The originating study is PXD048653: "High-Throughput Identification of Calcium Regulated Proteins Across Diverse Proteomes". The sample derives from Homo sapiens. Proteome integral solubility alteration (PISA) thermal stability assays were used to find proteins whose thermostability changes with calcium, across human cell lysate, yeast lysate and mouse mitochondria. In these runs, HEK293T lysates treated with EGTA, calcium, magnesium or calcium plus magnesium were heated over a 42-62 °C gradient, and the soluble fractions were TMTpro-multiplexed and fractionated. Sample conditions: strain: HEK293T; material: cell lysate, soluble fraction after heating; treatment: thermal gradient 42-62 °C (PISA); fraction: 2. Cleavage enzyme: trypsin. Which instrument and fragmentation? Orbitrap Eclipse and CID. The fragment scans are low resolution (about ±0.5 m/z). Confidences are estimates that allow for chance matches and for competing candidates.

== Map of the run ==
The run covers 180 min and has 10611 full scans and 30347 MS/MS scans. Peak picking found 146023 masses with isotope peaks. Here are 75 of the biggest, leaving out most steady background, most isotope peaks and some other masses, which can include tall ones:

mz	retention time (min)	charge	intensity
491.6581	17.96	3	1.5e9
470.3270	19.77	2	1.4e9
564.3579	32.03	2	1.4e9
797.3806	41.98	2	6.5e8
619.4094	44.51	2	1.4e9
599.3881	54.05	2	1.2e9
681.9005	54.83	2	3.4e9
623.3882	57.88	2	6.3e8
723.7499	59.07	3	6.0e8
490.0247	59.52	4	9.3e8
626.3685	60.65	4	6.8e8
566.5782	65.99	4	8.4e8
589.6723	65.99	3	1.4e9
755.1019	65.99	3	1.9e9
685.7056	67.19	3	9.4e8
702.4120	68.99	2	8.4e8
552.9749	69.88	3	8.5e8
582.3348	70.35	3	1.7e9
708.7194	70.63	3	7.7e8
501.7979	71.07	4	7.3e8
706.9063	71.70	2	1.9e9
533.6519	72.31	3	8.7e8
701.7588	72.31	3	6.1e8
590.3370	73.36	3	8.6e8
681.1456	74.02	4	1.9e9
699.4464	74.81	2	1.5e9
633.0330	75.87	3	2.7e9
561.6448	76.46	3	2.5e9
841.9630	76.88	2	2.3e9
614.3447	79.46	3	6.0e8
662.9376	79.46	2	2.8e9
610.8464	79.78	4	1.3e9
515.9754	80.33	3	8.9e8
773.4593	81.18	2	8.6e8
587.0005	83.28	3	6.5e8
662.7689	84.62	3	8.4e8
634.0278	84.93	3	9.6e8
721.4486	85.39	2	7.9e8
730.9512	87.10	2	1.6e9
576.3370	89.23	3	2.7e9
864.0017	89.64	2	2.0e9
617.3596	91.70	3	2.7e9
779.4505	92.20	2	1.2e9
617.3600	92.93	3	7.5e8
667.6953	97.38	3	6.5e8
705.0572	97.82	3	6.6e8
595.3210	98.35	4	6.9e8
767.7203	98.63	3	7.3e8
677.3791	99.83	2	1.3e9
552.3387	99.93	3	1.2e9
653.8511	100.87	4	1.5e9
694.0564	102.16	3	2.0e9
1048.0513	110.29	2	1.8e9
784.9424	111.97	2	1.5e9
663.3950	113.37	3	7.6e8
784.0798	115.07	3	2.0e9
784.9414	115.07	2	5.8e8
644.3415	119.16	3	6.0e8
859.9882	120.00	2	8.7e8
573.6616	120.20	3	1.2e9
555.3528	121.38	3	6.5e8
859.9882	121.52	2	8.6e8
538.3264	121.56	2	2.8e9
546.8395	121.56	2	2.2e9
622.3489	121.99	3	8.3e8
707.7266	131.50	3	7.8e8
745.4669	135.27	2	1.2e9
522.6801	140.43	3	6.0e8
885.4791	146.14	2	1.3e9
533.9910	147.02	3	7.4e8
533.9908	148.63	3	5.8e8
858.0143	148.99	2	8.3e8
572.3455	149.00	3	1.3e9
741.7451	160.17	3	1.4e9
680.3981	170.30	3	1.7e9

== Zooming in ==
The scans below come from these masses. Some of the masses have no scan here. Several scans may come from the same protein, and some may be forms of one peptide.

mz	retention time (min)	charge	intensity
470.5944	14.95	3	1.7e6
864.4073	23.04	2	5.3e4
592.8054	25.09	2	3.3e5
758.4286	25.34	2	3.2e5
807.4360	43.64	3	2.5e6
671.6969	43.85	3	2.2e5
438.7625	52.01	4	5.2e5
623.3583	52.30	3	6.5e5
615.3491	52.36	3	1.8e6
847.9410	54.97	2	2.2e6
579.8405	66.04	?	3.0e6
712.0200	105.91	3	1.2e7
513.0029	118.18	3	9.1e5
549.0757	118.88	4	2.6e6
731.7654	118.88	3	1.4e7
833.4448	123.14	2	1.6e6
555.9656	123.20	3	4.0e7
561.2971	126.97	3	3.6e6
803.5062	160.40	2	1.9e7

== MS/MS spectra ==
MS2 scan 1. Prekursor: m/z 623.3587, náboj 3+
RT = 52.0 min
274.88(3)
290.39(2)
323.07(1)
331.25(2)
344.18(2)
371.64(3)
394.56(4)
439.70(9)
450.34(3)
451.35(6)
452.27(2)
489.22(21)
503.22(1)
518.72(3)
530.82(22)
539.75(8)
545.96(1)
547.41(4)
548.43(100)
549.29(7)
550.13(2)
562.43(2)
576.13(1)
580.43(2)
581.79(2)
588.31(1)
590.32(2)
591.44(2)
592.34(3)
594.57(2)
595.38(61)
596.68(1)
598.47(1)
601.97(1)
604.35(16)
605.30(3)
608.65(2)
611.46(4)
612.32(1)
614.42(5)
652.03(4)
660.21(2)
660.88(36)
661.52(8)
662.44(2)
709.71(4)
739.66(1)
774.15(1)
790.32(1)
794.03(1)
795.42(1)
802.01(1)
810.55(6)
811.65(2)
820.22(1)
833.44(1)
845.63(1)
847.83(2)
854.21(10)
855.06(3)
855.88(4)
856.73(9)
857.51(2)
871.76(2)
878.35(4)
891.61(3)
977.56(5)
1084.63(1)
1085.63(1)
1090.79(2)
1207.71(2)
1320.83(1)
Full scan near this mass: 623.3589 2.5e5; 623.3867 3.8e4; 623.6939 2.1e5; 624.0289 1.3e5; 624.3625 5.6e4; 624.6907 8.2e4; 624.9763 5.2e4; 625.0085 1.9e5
Likeliest peptide: [+304.2071]-SAESQAVTELPK[+304.2071]
Confidence in the match: 99%
Annotation: 274.88 is y2++, 439.70 is b6++, 451.35 is y1, 452.27 is y1 M+1, 489.22 is b7++, 530.82 is b8-H2O++, 539.75 is b8++, 548.43 is y2, 549.29 is y2 M+1, 592.34 is b3, 595.38 is y8++, 604.35 is b9++, 652.03 is b10-H2O++, 660.88 is b10++, 661.52 is y3, 662.44 is y3 M+1, 709.71 is b11++, 878.35 is b6, 891.61 is y5, 977.56 is b7

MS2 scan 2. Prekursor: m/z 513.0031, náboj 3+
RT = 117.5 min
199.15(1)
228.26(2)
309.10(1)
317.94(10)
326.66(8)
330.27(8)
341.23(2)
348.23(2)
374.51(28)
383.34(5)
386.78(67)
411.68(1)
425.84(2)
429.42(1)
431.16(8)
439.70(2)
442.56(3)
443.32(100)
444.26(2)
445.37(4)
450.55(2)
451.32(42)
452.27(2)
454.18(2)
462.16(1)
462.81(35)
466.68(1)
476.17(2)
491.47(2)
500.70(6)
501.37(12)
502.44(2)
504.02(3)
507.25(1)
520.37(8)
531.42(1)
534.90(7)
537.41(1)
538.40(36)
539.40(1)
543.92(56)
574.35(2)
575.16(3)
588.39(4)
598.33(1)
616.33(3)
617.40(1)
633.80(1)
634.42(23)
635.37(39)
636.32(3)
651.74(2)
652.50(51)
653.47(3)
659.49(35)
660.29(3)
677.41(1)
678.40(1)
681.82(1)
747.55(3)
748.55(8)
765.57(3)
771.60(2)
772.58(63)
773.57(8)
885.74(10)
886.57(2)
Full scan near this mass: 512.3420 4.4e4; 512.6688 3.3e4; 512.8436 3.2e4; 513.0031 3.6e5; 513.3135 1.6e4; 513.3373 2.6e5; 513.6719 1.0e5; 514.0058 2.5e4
Likeliest peptide: [+304.2071]-VALALLNSK[+304.2071]
Confidence in the match: 99%
Annotation: 330.27 is b4++, 374.51 is y4-H2O++, 383.34 is y4++, 386.78 is b5++, 431.16 is y5-H2O++ or y5-NH3++, 443.32 is b6++, 451.32 is y1, 452.27 is y1 M+1, 520.37 is y2-H2O, 534.90 is b8-H2O++, 538.40 is y2, 539.40 is y2 M+1, 543.92 is b8++, 588.39 is b3, 634.42 is y3-H2O, 635.37 is y3-NH3, 636.32 is y3-NH3 M+1, 652.50 is y3, 653.47 is y3 M+1, 659.49 is b4, 747.55 is y4-H2O, 765.57 is y4, 772.58 is b5, 773.57 is b5 M+1, 885.74 is b6, 886.57 is b6 M+1

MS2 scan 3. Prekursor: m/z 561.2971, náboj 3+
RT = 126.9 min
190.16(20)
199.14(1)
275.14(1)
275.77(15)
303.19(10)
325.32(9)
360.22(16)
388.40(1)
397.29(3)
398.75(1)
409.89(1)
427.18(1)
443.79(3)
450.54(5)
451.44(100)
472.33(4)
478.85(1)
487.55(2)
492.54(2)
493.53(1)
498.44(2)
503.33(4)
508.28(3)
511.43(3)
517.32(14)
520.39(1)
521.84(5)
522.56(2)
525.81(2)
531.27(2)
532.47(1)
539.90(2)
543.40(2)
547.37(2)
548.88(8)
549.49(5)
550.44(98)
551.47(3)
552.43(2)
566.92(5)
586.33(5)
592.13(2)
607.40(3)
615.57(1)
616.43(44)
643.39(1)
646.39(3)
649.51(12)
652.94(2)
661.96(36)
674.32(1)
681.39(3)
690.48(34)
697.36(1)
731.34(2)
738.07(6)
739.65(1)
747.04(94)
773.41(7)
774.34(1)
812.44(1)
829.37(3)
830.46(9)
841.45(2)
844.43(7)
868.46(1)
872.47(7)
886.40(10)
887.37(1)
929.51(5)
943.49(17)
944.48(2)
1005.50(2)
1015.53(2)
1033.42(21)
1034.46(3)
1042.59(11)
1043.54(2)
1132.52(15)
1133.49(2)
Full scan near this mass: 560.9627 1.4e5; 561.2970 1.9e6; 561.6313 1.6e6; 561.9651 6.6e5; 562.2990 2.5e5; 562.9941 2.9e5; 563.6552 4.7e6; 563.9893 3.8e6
Likeliest peptide: [+42.0106]-M[+15.9949]LGPEGGEGFVVK[+304.2071]
Confidence in the match: 99%
Annotation: 190.16 is b1, 275.77 is y2++, 303.19 is b2, 325.32 is y3++, 360.22 is b3, 443.79 is b9++, 451.44 is y1, 508.28 is b10-H2O++, 511.43 is y7-H2O++, 517.32 is b10++, 539.90 is y8-H2O++, 548.88 is y8++, 550.44 is y2, 551.47 is y2 M+1, 566.92 is b11++, 586.33 is b5, 607.40 is b12-H2O++, 616.43 is b12++, 649.51 is y3, 652.94 is y10-H2O++, 661.96 is y10++, 681.39 is y11-H2O++, 690.48 is y11++, 738.07 is y12-H2O++, 747.04 is y12++, 829.37 is b8, 886.40 is b9, 887.37 is b9 M+1, 1015.53 is b10-H2O, 1033.42 is b10, 1034.46 is b10 M+1, 1132.52 is b11, 1133.49 is b11 M+1

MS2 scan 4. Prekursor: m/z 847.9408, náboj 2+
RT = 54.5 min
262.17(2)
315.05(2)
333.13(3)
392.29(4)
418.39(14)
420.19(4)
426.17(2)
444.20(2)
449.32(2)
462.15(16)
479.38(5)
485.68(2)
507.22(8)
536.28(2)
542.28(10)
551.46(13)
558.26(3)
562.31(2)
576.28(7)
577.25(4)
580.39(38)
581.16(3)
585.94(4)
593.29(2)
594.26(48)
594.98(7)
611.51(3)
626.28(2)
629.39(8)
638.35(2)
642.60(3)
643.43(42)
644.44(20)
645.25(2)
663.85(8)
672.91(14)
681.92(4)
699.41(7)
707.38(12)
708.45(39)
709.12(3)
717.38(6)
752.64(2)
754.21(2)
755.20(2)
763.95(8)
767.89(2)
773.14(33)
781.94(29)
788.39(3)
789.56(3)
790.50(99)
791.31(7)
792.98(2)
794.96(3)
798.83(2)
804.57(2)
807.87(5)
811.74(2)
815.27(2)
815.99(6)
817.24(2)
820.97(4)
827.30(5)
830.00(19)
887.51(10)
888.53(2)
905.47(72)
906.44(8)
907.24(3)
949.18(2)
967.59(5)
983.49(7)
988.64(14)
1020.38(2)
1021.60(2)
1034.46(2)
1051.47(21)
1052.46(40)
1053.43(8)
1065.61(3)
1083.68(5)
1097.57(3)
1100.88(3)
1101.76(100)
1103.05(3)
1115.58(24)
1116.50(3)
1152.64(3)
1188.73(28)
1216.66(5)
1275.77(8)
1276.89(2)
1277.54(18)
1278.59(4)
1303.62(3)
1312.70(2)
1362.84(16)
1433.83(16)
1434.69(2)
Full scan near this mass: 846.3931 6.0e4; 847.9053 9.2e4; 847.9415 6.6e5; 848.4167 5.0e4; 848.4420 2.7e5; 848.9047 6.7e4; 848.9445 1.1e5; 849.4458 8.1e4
Likeliest peptide: [+304.2071]-SSTPLPTISSSAEN
Confidence in the match: 99%
Annotation: 262.17 is y2, 333.13 is y3, 392.29 is b1, 420.19 is y4, 479.38 is b2, 507.22 is y5, 562.31 is b3-H2O, 576.28 is y6-H2O, 580.39 is b3, 594.26 is y6, 707.38 is y7, 790.50 is b5, 887.51 is b6 or y9-H2O, 905.47 is y9, 906.44 is y9 M+1, 988.64 is b7, 1083.68 is b8-H2O, 1097.57 is y11-H2O, 1101.76 is b8, 1115.58 is y11, 1116.50 is y11 M+1, 1188.73 is b9, 1216.66 is y12, 1275.77 is b10, 1276.89 is b10 M+1, 1303.62 is y13, 1362.84 is b11, 1433.83 is b12, 1434.69 is b12 M+1

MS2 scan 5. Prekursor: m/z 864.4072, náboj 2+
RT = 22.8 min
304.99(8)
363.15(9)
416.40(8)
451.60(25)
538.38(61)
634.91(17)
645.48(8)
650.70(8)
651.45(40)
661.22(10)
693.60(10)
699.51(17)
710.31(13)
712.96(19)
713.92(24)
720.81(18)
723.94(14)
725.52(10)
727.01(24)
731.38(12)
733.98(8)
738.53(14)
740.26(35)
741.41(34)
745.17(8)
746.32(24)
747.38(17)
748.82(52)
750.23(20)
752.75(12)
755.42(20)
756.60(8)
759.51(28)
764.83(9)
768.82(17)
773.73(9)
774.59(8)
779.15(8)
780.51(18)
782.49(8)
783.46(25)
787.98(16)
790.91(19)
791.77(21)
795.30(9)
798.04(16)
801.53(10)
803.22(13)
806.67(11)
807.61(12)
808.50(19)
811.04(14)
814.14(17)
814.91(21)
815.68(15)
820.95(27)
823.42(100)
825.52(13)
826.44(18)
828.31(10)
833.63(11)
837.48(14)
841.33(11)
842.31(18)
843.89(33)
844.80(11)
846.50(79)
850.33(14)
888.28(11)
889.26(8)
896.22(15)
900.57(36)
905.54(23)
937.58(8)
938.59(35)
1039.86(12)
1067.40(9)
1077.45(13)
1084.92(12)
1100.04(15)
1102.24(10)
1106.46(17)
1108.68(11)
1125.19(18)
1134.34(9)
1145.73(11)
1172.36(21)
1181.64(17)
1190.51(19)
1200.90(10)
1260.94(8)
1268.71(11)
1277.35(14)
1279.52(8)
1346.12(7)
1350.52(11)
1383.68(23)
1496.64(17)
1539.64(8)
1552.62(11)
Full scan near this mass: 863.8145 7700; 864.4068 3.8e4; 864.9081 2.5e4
Likeliest peptide: AC[+57.0215]IDSNEDGDLSK[+304.2071]
Confidence in the match: 99%
Annotation: 538.38 is y2, 634.91 is y9++, 651.45 is y3, 661.22 is b6, 748.82 is y11++, 823.42 is y5, 888.28 is b8-NH3, 905.54 is b8, 938.59 is y6, 1067.40 is y7, 1077.45 is b10, 1181.64 is y8, 1190.51 is b11, 1268.71 is y9, 1277.35 is b12, 1383.68 is y10, 1496.64 is y11

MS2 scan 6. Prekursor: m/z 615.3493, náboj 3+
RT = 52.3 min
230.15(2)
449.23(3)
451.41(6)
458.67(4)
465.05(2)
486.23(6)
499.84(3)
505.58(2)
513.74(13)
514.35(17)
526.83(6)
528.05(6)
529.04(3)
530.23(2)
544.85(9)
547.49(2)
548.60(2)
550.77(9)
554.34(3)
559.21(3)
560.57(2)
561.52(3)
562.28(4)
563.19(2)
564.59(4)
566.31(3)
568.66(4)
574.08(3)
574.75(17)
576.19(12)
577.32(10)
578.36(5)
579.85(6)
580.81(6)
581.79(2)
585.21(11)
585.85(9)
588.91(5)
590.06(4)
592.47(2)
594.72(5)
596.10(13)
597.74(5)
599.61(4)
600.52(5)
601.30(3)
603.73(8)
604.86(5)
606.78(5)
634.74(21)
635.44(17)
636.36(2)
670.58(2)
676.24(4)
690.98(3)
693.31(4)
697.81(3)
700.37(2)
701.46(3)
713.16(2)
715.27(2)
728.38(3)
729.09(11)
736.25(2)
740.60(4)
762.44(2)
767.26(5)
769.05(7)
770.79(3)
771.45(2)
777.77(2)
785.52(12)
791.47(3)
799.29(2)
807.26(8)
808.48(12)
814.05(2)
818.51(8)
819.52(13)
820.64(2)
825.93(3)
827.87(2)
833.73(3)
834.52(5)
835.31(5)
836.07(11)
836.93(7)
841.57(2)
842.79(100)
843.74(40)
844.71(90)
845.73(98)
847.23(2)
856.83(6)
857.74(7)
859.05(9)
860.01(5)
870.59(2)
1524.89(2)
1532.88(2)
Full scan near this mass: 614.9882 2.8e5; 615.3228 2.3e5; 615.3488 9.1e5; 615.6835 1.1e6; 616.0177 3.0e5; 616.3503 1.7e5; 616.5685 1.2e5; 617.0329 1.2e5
Likeliest peptide: [+304.2071]-C[+57.0215]K[+304.2071]EPFNALTR
Confidence in the match: 65%
Next best: something else 35%
Annotation: 513.74 is b3++, 728.38 is b7++, 818.51 is y7

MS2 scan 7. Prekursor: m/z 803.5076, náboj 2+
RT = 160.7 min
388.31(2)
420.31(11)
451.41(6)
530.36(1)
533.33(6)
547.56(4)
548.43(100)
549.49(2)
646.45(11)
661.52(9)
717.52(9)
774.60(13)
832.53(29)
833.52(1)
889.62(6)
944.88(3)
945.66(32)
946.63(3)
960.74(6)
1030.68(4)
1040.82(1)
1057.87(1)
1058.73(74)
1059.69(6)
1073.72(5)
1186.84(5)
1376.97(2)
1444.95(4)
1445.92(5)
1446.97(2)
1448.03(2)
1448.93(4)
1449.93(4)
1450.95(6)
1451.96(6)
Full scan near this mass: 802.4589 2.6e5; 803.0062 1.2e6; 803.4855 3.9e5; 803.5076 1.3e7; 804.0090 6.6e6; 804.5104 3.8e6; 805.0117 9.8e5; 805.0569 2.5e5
Likeliest peptide: [+304.2071]-DILADLIPK[+304.2071]
Confidence in the match: 99%
Annotation: 420.31 is b1, 451.41 is y1, 530.36 is y2-H2O, 533.33 is b2, 548.43 is y2, 549.49 is y2 M+1, 646.45 is b3, 661.52 is y3, 717.52 is b4, 774.60 is y4, 832.53 is b5, 833.52 is b5 M+1, 889.62 is y5, 945.66 is b6, 946.63 is b6 M+1, 960.74 is y6, 1030.68 is a7, 1058.73 is b7, 1059.69 is b7 M+1, 1073.72 is y7, 1186.84 is y8

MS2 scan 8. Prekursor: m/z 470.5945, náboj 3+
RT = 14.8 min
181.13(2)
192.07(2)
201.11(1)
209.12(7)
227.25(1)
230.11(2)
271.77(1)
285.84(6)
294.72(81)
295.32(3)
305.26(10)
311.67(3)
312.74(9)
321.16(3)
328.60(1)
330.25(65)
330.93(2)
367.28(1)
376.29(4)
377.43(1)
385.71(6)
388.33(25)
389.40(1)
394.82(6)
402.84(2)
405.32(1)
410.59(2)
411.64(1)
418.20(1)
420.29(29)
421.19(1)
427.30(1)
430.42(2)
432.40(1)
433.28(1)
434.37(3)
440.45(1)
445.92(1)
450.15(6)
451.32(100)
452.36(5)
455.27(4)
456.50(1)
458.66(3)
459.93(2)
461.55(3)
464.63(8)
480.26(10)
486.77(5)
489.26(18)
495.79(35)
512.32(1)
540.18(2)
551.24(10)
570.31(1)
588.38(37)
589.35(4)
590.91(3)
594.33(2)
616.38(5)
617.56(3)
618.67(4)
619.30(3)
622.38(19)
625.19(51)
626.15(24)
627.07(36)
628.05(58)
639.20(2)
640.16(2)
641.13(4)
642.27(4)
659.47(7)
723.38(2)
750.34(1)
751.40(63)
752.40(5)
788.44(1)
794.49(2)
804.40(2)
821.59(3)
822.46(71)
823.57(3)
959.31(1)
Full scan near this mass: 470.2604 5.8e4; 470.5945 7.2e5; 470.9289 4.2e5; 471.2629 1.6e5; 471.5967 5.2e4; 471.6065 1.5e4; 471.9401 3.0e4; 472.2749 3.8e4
Likeliest peptide: [+304.2071]-DMAEAHK[+304.2071]
Confidence in the match: 99%
Annotation: 294.72 is y2++, 330.25 is y3++, 376.29 is b4++, 394.82 is y4++, 420.29 is b1, 421.19 is b1 M+1, 430.42 is y5++, 434.37 is y1-NH3, 451.32 is y1, 452.36 is y1 M+1, 464.63 is precursor-H2O+++, 480.26 is b6++, 495.79 is y6++, 551.24 is b2, 588.38 is y2, 589.35 is y2 M+1, 622.38 is b3, 659.47 is y3, 751.40 is b4, 752.40 is b4 M+1, 822.46 is b5, 823.57 is b5 M+1

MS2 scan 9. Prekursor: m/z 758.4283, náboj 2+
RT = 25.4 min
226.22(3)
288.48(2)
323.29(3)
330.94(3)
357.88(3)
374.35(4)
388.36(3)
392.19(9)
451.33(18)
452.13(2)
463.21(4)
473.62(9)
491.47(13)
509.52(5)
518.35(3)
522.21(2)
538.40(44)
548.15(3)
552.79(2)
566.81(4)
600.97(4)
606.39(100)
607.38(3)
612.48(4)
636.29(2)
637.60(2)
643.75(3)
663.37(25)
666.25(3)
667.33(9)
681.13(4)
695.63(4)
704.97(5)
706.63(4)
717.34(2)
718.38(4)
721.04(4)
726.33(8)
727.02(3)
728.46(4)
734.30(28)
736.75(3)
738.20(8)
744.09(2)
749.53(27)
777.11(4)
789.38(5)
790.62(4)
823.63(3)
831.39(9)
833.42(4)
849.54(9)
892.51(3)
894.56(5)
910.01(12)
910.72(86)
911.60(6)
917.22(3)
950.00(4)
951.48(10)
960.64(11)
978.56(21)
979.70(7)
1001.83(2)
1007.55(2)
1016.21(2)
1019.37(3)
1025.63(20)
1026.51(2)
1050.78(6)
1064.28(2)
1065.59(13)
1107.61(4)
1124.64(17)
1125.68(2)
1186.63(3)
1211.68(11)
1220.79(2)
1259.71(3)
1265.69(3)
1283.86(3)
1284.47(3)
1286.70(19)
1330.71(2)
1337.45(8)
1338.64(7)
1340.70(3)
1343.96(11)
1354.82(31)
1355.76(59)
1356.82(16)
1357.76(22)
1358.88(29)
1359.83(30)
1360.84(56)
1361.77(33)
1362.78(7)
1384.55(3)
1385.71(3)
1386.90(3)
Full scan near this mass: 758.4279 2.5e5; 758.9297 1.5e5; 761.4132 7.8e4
Likeliest peptide: [+304.2071]-SVDGVSESK[+304.2071]
Confidence in the match: 99%
Annotation: 392.19 is b1, 451.33 is y1, 452.13 is y1 M+1, 491.47 is b2, 538.40 is y2, 606.39 is b3, 607.38 is b3 M+1, 663.37 is b4, 667.33 is y3, 749.53 is precursor-H2O++, 849.54 is b6, 892.51 is y6-H2O, 910.72 is y6, 911.60 is y6 M+1, 960.64 is b7-H2O, 978.56 is b7, 979.70 is b7 M+1, 1007.55 is y7-H2O, 1025.63 is y7, 1026.51 is y7 M+1, 1065.59 is b8, 1107.61 is y8-NH3, 1124.64 is y8, 1125.68 is y8 M+1

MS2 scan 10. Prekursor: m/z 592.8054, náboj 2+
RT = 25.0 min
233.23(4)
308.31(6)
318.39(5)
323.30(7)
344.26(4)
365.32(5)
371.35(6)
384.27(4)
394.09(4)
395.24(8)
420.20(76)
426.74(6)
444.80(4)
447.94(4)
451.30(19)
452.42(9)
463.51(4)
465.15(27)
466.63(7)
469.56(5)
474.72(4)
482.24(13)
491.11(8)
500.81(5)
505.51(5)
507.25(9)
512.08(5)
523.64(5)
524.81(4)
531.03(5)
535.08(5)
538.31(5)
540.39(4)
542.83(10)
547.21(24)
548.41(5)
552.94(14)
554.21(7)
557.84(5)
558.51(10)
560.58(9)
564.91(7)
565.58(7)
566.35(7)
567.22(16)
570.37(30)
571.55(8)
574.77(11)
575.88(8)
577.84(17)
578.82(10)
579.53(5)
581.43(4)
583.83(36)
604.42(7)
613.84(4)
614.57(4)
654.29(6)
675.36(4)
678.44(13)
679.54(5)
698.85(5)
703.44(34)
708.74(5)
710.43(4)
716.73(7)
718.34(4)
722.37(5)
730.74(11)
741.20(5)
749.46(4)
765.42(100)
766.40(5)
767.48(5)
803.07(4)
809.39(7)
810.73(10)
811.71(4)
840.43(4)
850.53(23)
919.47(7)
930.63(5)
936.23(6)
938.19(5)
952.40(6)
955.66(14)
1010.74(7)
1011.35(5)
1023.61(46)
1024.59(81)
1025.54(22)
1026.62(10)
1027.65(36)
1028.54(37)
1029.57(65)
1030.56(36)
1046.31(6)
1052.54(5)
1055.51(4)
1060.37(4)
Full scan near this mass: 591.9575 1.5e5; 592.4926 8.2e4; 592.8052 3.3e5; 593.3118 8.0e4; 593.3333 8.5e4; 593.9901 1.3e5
Likeliest peptide: [+304.2071]-DSPVFC[+57.0215]R
Confidence in the match: 98%
Annotation: 420.20 is b1, 465.15 is y3-NH3, 482.24 is y3, 507.25 is b2, 581.43 is y4, 583.83 is precursor-H2O++, 604.42 is b3, 678.44 is y5, 679.54 is y5 M+1, 703.44 is b4, 765.42 is y6, 766.40 is y6 M+1, 850.53 is b5

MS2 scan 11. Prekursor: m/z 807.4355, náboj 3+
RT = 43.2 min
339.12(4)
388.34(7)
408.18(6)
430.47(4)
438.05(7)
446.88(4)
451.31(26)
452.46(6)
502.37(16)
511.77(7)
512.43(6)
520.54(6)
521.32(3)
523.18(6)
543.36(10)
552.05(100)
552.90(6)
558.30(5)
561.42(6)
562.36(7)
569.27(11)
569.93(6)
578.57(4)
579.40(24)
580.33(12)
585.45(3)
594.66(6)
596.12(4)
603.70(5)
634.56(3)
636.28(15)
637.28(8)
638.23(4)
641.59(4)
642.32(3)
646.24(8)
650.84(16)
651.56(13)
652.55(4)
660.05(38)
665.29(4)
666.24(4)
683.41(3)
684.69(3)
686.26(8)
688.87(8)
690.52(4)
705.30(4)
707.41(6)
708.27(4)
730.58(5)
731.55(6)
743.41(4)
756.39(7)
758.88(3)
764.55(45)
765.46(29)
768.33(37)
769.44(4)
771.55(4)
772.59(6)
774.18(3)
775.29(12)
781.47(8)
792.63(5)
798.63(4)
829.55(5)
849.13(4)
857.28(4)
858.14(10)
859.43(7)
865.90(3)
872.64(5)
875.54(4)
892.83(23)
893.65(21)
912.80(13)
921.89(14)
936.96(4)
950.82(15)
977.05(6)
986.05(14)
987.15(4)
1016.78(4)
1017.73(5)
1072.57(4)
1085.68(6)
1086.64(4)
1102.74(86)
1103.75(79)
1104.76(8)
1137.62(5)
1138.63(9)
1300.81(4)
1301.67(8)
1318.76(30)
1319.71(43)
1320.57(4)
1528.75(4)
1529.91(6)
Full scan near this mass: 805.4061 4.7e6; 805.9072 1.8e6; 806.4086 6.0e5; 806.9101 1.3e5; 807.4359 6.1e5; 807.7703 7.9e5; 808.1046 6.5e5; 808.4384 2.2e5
Likeliest peptide: IDEYDYSK[+304.2071]PIQGQQK[+304.2071]
Confidence in the match: 99%
Annotation: 451.31 is y1, 452.46 is y1 M+1, 552.05 is y7++, 561.42 is y2-H2O, 579.40 is y2, 580.33 is y2 M+1, 636.28 is b5, 637.28 is b5 M+1, 650.84 is b8-H2O++, 660.05 is b8++, 690.52 is y3-NH3, 764.55 is y4, 768.33 is y8++, 875.54 is y5-NH3, 912.80 is b13-H2O++, 921.89 is b13++, 950.82 is y11++, 1102.74 is y7, 1318.76 is b8

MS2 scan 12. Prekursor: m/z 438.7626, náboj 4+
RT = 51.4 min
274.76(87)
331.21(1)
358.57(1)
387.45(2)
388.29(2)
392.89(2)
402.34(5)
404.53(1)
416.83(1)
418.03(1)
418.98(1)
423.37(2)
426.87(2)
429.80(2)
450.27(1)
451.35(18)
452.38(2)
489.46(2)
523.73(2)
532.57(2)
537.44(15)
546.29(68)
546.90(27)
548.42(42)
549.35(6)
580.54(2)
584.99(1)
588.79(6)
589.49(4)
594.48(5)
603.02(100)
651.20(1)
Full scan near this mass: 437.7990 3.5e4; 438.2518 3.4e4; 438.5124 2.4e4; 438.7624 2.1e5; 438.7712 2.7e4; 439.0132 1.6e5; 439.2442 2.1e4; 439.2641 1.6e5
Likeliest peptide: [+304.2071]-FIPLEWNPK[+304.2071]
Confidence in the match: 99%
Annotation: 274.76 is y2++, 451.35 is y1, 546.29 is y6++ or b6++, 548.42 is y2, 549.35 is y2 M+1, 603.02 is b7++

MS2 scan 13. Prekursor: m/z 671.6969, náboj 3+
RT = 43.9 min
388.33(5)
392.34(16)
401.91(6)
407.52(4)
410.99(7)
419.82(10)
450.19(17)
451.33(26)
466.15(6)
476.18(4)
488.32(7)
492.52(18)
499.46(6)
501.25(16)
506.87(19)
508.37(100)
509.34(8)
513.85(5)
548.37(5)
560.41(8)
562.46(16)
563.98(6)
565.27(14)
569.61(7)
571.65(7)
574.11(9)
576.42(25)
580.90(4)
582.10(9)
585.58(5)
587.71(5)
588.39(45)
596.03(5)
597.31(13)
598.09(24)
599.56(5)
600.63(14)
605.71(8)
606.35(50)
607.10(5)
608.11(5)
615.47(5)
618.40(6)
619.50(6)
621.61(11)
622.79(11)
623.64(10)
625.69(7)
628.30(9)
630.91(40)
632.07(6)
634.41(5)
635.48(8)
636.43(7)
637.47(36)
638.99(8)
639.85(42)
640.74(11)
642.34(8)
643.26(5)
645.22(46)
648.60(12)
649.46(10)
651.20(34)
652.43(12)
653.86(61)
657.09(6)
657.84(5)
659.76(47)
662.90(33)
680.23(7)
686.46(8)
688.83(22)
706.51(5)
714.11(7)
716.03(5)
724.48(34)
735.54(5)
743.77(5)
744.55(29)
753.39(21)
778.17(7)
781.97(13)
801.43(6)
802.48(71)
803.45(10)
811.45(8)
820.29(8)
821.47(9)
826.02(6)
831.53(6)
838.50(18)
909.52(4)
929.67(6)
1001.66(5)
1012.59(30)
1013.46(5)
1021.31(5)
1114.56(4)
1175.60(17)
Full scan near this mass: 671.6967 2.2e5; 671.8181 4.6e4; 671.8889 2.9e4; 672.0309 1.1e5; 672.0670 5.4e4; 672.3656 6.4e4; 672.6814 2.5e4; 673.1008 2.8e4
Likeliest peptide: [+304.2071]-SPSPEPIYNSEGK[+304.2071]
Confidence in the match: 99%
Annotation: 392.34 is b1, 419.82 is y5++, 450.19 is b6++, 451.33 is y1, 501.25 is y6++, 506.87 is b7++, 508.37 is y2, 509.34 is y2 M+1, 548.37 is a3, 576.42 is b3, 588.39 is b8++, 606.35 is y8++, 637.47 is y3, 645.22 is b9++, 688.83 is b10++, 724.48 is y4, 744.55 is b11-H2O++, 753.39 is b11++, 781.97 is b12++, 802.48 is b5, 803.45 is b5 M+1, 811.45 is y12++, 821.47 is y5-NH3, 838.50 is y5, 1001.66 is y6, 1012.59 is b7, 1013.46 is b7 M+1, 1114.56 is y7, 1175.60 is b8

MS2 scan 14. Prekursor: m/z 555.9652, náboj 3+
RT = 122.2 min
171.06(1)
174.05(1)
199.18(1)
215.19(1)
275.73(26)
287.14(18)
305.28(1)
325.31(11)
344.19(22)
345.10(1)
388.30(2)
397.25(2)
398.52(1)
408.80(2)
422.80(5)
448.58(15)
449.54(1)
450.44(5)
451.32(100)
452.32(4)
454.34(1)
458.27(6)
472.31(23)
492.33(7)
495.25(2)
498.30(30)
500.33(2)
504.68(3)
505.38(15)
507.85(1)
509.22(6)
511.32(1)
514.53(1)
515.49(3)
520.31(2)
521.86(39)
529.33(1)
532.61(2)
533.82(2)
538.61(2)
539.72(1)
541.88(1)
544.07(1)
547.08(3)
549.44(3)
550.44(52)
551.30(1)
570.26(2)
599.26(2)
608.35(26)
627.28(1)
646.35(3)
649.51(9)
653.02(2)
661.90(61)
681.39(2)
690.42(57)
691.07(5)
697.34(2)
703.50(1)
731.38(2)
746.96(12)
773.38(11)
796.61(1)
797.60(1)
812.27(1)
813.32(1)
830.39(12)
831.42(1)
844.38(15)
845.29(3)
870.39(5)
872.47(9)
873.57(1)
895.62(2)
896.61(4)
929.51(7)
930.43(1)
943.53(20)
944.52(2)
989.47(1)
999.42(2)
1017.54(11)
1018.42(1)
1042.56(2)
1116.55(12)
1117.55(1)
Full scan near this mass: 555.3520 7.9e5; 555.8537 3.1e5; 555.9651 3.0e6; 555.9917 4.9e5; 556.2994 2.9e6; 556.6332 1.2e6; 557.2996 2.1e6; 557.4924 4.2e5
Against scan 3, the neutral mass is about 16.00 Da lighter. Shared peaks include that scan's y1, y2, y2++, y3, y3++, y10++, y11++ and y12++. Moved by the same mass, divided by the ion's charge: that scan's b2 to 287.14, b3 to 344.19, b9 to 870.39, b10 to 1017.54, b10++ to 509.22.
Likeliest peptide: [+42.0106]-MLGPEGGEGFVVK[+304.2071]
Confidence in the match: 99%
Annotation: 275.73 is y2++, 287.14 is b2, 325.31 is y3++, 344.19 is b3, 451.32 is y1, 452.32 is y1 M+1, 509.22 is b10++, 520.31 is y7++, 550.44 is y2, 551.30 is y2 M+1, 608.35 is b12++, 649.51 is y3, 653.02 is y10-H2O++, 661.90 is y10++, 681.39 is y11-H2O++, 690.42 is y11++, 746.96 is y12++, 870.39 is b9, 1017.54 is b10, 1018.42 is b10 M+1, 1116.55 is b11, 1117.55 is b11 M+1

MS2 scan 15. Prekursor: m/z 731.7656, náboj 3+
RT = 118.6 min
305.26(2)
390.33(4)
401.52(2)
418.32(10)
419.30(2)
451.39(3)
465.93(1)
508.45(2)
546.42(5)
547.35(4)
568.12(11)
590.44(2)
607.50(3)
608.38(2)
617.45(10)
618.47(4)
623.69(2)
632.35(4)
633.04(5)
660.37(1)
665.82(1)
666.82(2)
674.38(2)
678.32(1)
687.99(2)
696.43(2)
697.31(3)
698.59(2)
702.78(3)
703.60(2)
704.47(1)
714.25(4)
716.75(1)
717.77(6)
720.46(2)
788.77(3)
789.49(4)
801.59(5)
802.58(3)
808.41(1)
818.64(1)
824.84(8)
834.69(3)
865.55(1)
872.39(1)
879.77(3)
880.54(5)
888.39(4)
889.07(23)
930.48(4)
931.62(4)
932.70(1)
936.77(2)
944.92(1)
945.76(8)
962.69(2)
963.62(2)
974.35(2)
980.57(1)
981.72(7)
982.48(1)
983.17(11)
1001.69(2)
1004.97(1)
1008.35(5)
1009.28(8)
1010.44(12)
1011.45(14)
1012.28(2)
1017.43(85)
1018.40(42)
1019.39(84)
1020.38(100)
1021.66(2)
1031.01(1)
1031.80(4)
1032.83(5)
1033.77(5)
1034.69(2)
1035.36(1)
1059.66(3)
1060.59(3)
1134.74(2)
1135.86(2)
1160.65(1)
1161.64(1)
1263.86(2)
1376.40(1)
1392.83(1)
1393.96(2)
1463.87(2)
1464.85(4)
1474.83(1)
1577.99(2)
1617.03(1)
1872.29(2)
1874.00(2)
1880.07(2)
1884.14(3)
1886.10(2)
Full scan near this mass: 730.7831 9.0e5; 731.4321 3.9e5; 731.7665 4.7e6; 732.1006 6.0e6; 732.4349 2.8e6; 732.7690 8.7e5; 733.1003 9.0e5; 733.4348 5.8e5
Likeliest peptide: [+304.2071]-IQALAEETAQNLK[+304.2071]R
Confidence in the match: 99%
Annotation: 390.33 is a1, 418.32 is b1, 419.30 is b1 M+1, 546.42 is b2, 568.12 is y7++, 607.50 is y2, 617.45 is b3, 618.47 is b3 M+1, 632.35 is y8++, 687.99 is y9-H2O++, 801.59 is b5, 802.58 is b5 M+1, 834.69 is y4, 930.48 is b6, 945.76 is y5-NH3, 1010.44 is b13++, 1033.77 is y6, 1034.69 is y6 M+1, 1059.66 is b7, 1060.59 is b7 M+1, 1134.74 is y7, 1392.83 is y9, 1463.87 is y10

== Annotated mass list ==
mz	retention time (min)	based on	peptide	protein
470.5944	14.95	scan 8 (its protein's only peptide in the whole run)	[+304.2071]-DMAEAHK[+304.2071]	PSMD9 (rests on one peptide)
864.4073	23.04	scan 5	AC[+57.0215]IDSNEDGDLSK[+304.2071]	TPP2
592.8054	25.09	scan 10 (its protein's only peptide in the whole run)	[+304.2071]-DSPVFC[+57.0215]R	KDM3A (rests on one peptide)
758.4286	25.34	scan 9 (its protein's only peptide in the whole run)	[+304.2071]-SVDGVSESK[+304.2071]	MALT1 (rests on one peptide)
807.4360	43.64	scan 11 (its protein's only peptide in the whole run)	IDEYDYSK[+304.2071]PIQGQQK[+304.2071]	SDHA (rests on one peptide)
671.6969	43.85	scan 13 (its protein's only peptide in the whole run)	[+304.2071]-SPSPEPIYNSEGK[+304.2071]	SF1 (rests on one peptide)
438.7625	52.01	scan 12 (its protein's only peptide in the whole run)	[+304.2071]-FIPLEWNPK[+304.2071]	CNTNAP4 (rests on one peptide)
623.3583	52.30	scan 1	[+304.2071]-SAESQAVTELPK[+304.2071]	HIVEP1
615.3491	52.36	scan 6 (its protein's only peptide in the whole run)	[+304.2071]-C[+57.0215]K[+304.2071]EPFNALTR (uncertain)	FGD4, if the peptide is right (rests on one peptide)
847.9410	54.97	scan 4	[+304.2071]-SSTPLPTISSSAEN	TMPO
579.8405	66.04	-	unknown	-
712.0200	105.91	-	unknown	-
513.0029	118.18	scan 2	[+304.2071]-VALALLNSK[+304.2071]	HIVEP1
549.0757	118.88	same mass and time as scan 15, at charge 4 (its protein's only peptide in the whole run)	[+304.2071]-IQALAEETAQNLK[+304.2071]R	EXOC8 (rests on one peptide)
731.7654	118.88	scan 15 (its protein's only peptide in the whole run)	[+304.2071]-IQALAEETAQNLK[+304.2071]R	EXOC8 (rests on one peptide)
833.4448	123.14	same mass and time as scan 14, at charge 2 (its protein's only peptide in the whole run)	[+42.0106]-MLGPEGGEGFVVK[+304.2071]	HNRNPF (rests on one peptide)
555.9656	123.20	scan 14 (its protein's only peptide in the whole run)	[+42.0106]-MLGPEGGEGFVVK[+304.2071]	HNRNPF (rests on one peptide)
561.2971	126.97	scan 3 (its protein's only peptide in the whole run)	[+42.0106]-M[+15.9949]LGPEGGEGFVVK[+304.2071]	HNRNPF (rests on one peptide)
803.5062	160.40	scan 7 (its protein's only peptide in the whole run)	[+304.2071]-DILADLIPK[+304.2071]	CS (rests on one peptide)

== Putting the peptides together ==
- Scans 1 and 2: 2 peptides of Zinc finger protein 40 (HIVEP1, P15822). These scans cover residues 551-562 and 1984-1992 of its 2718 residues.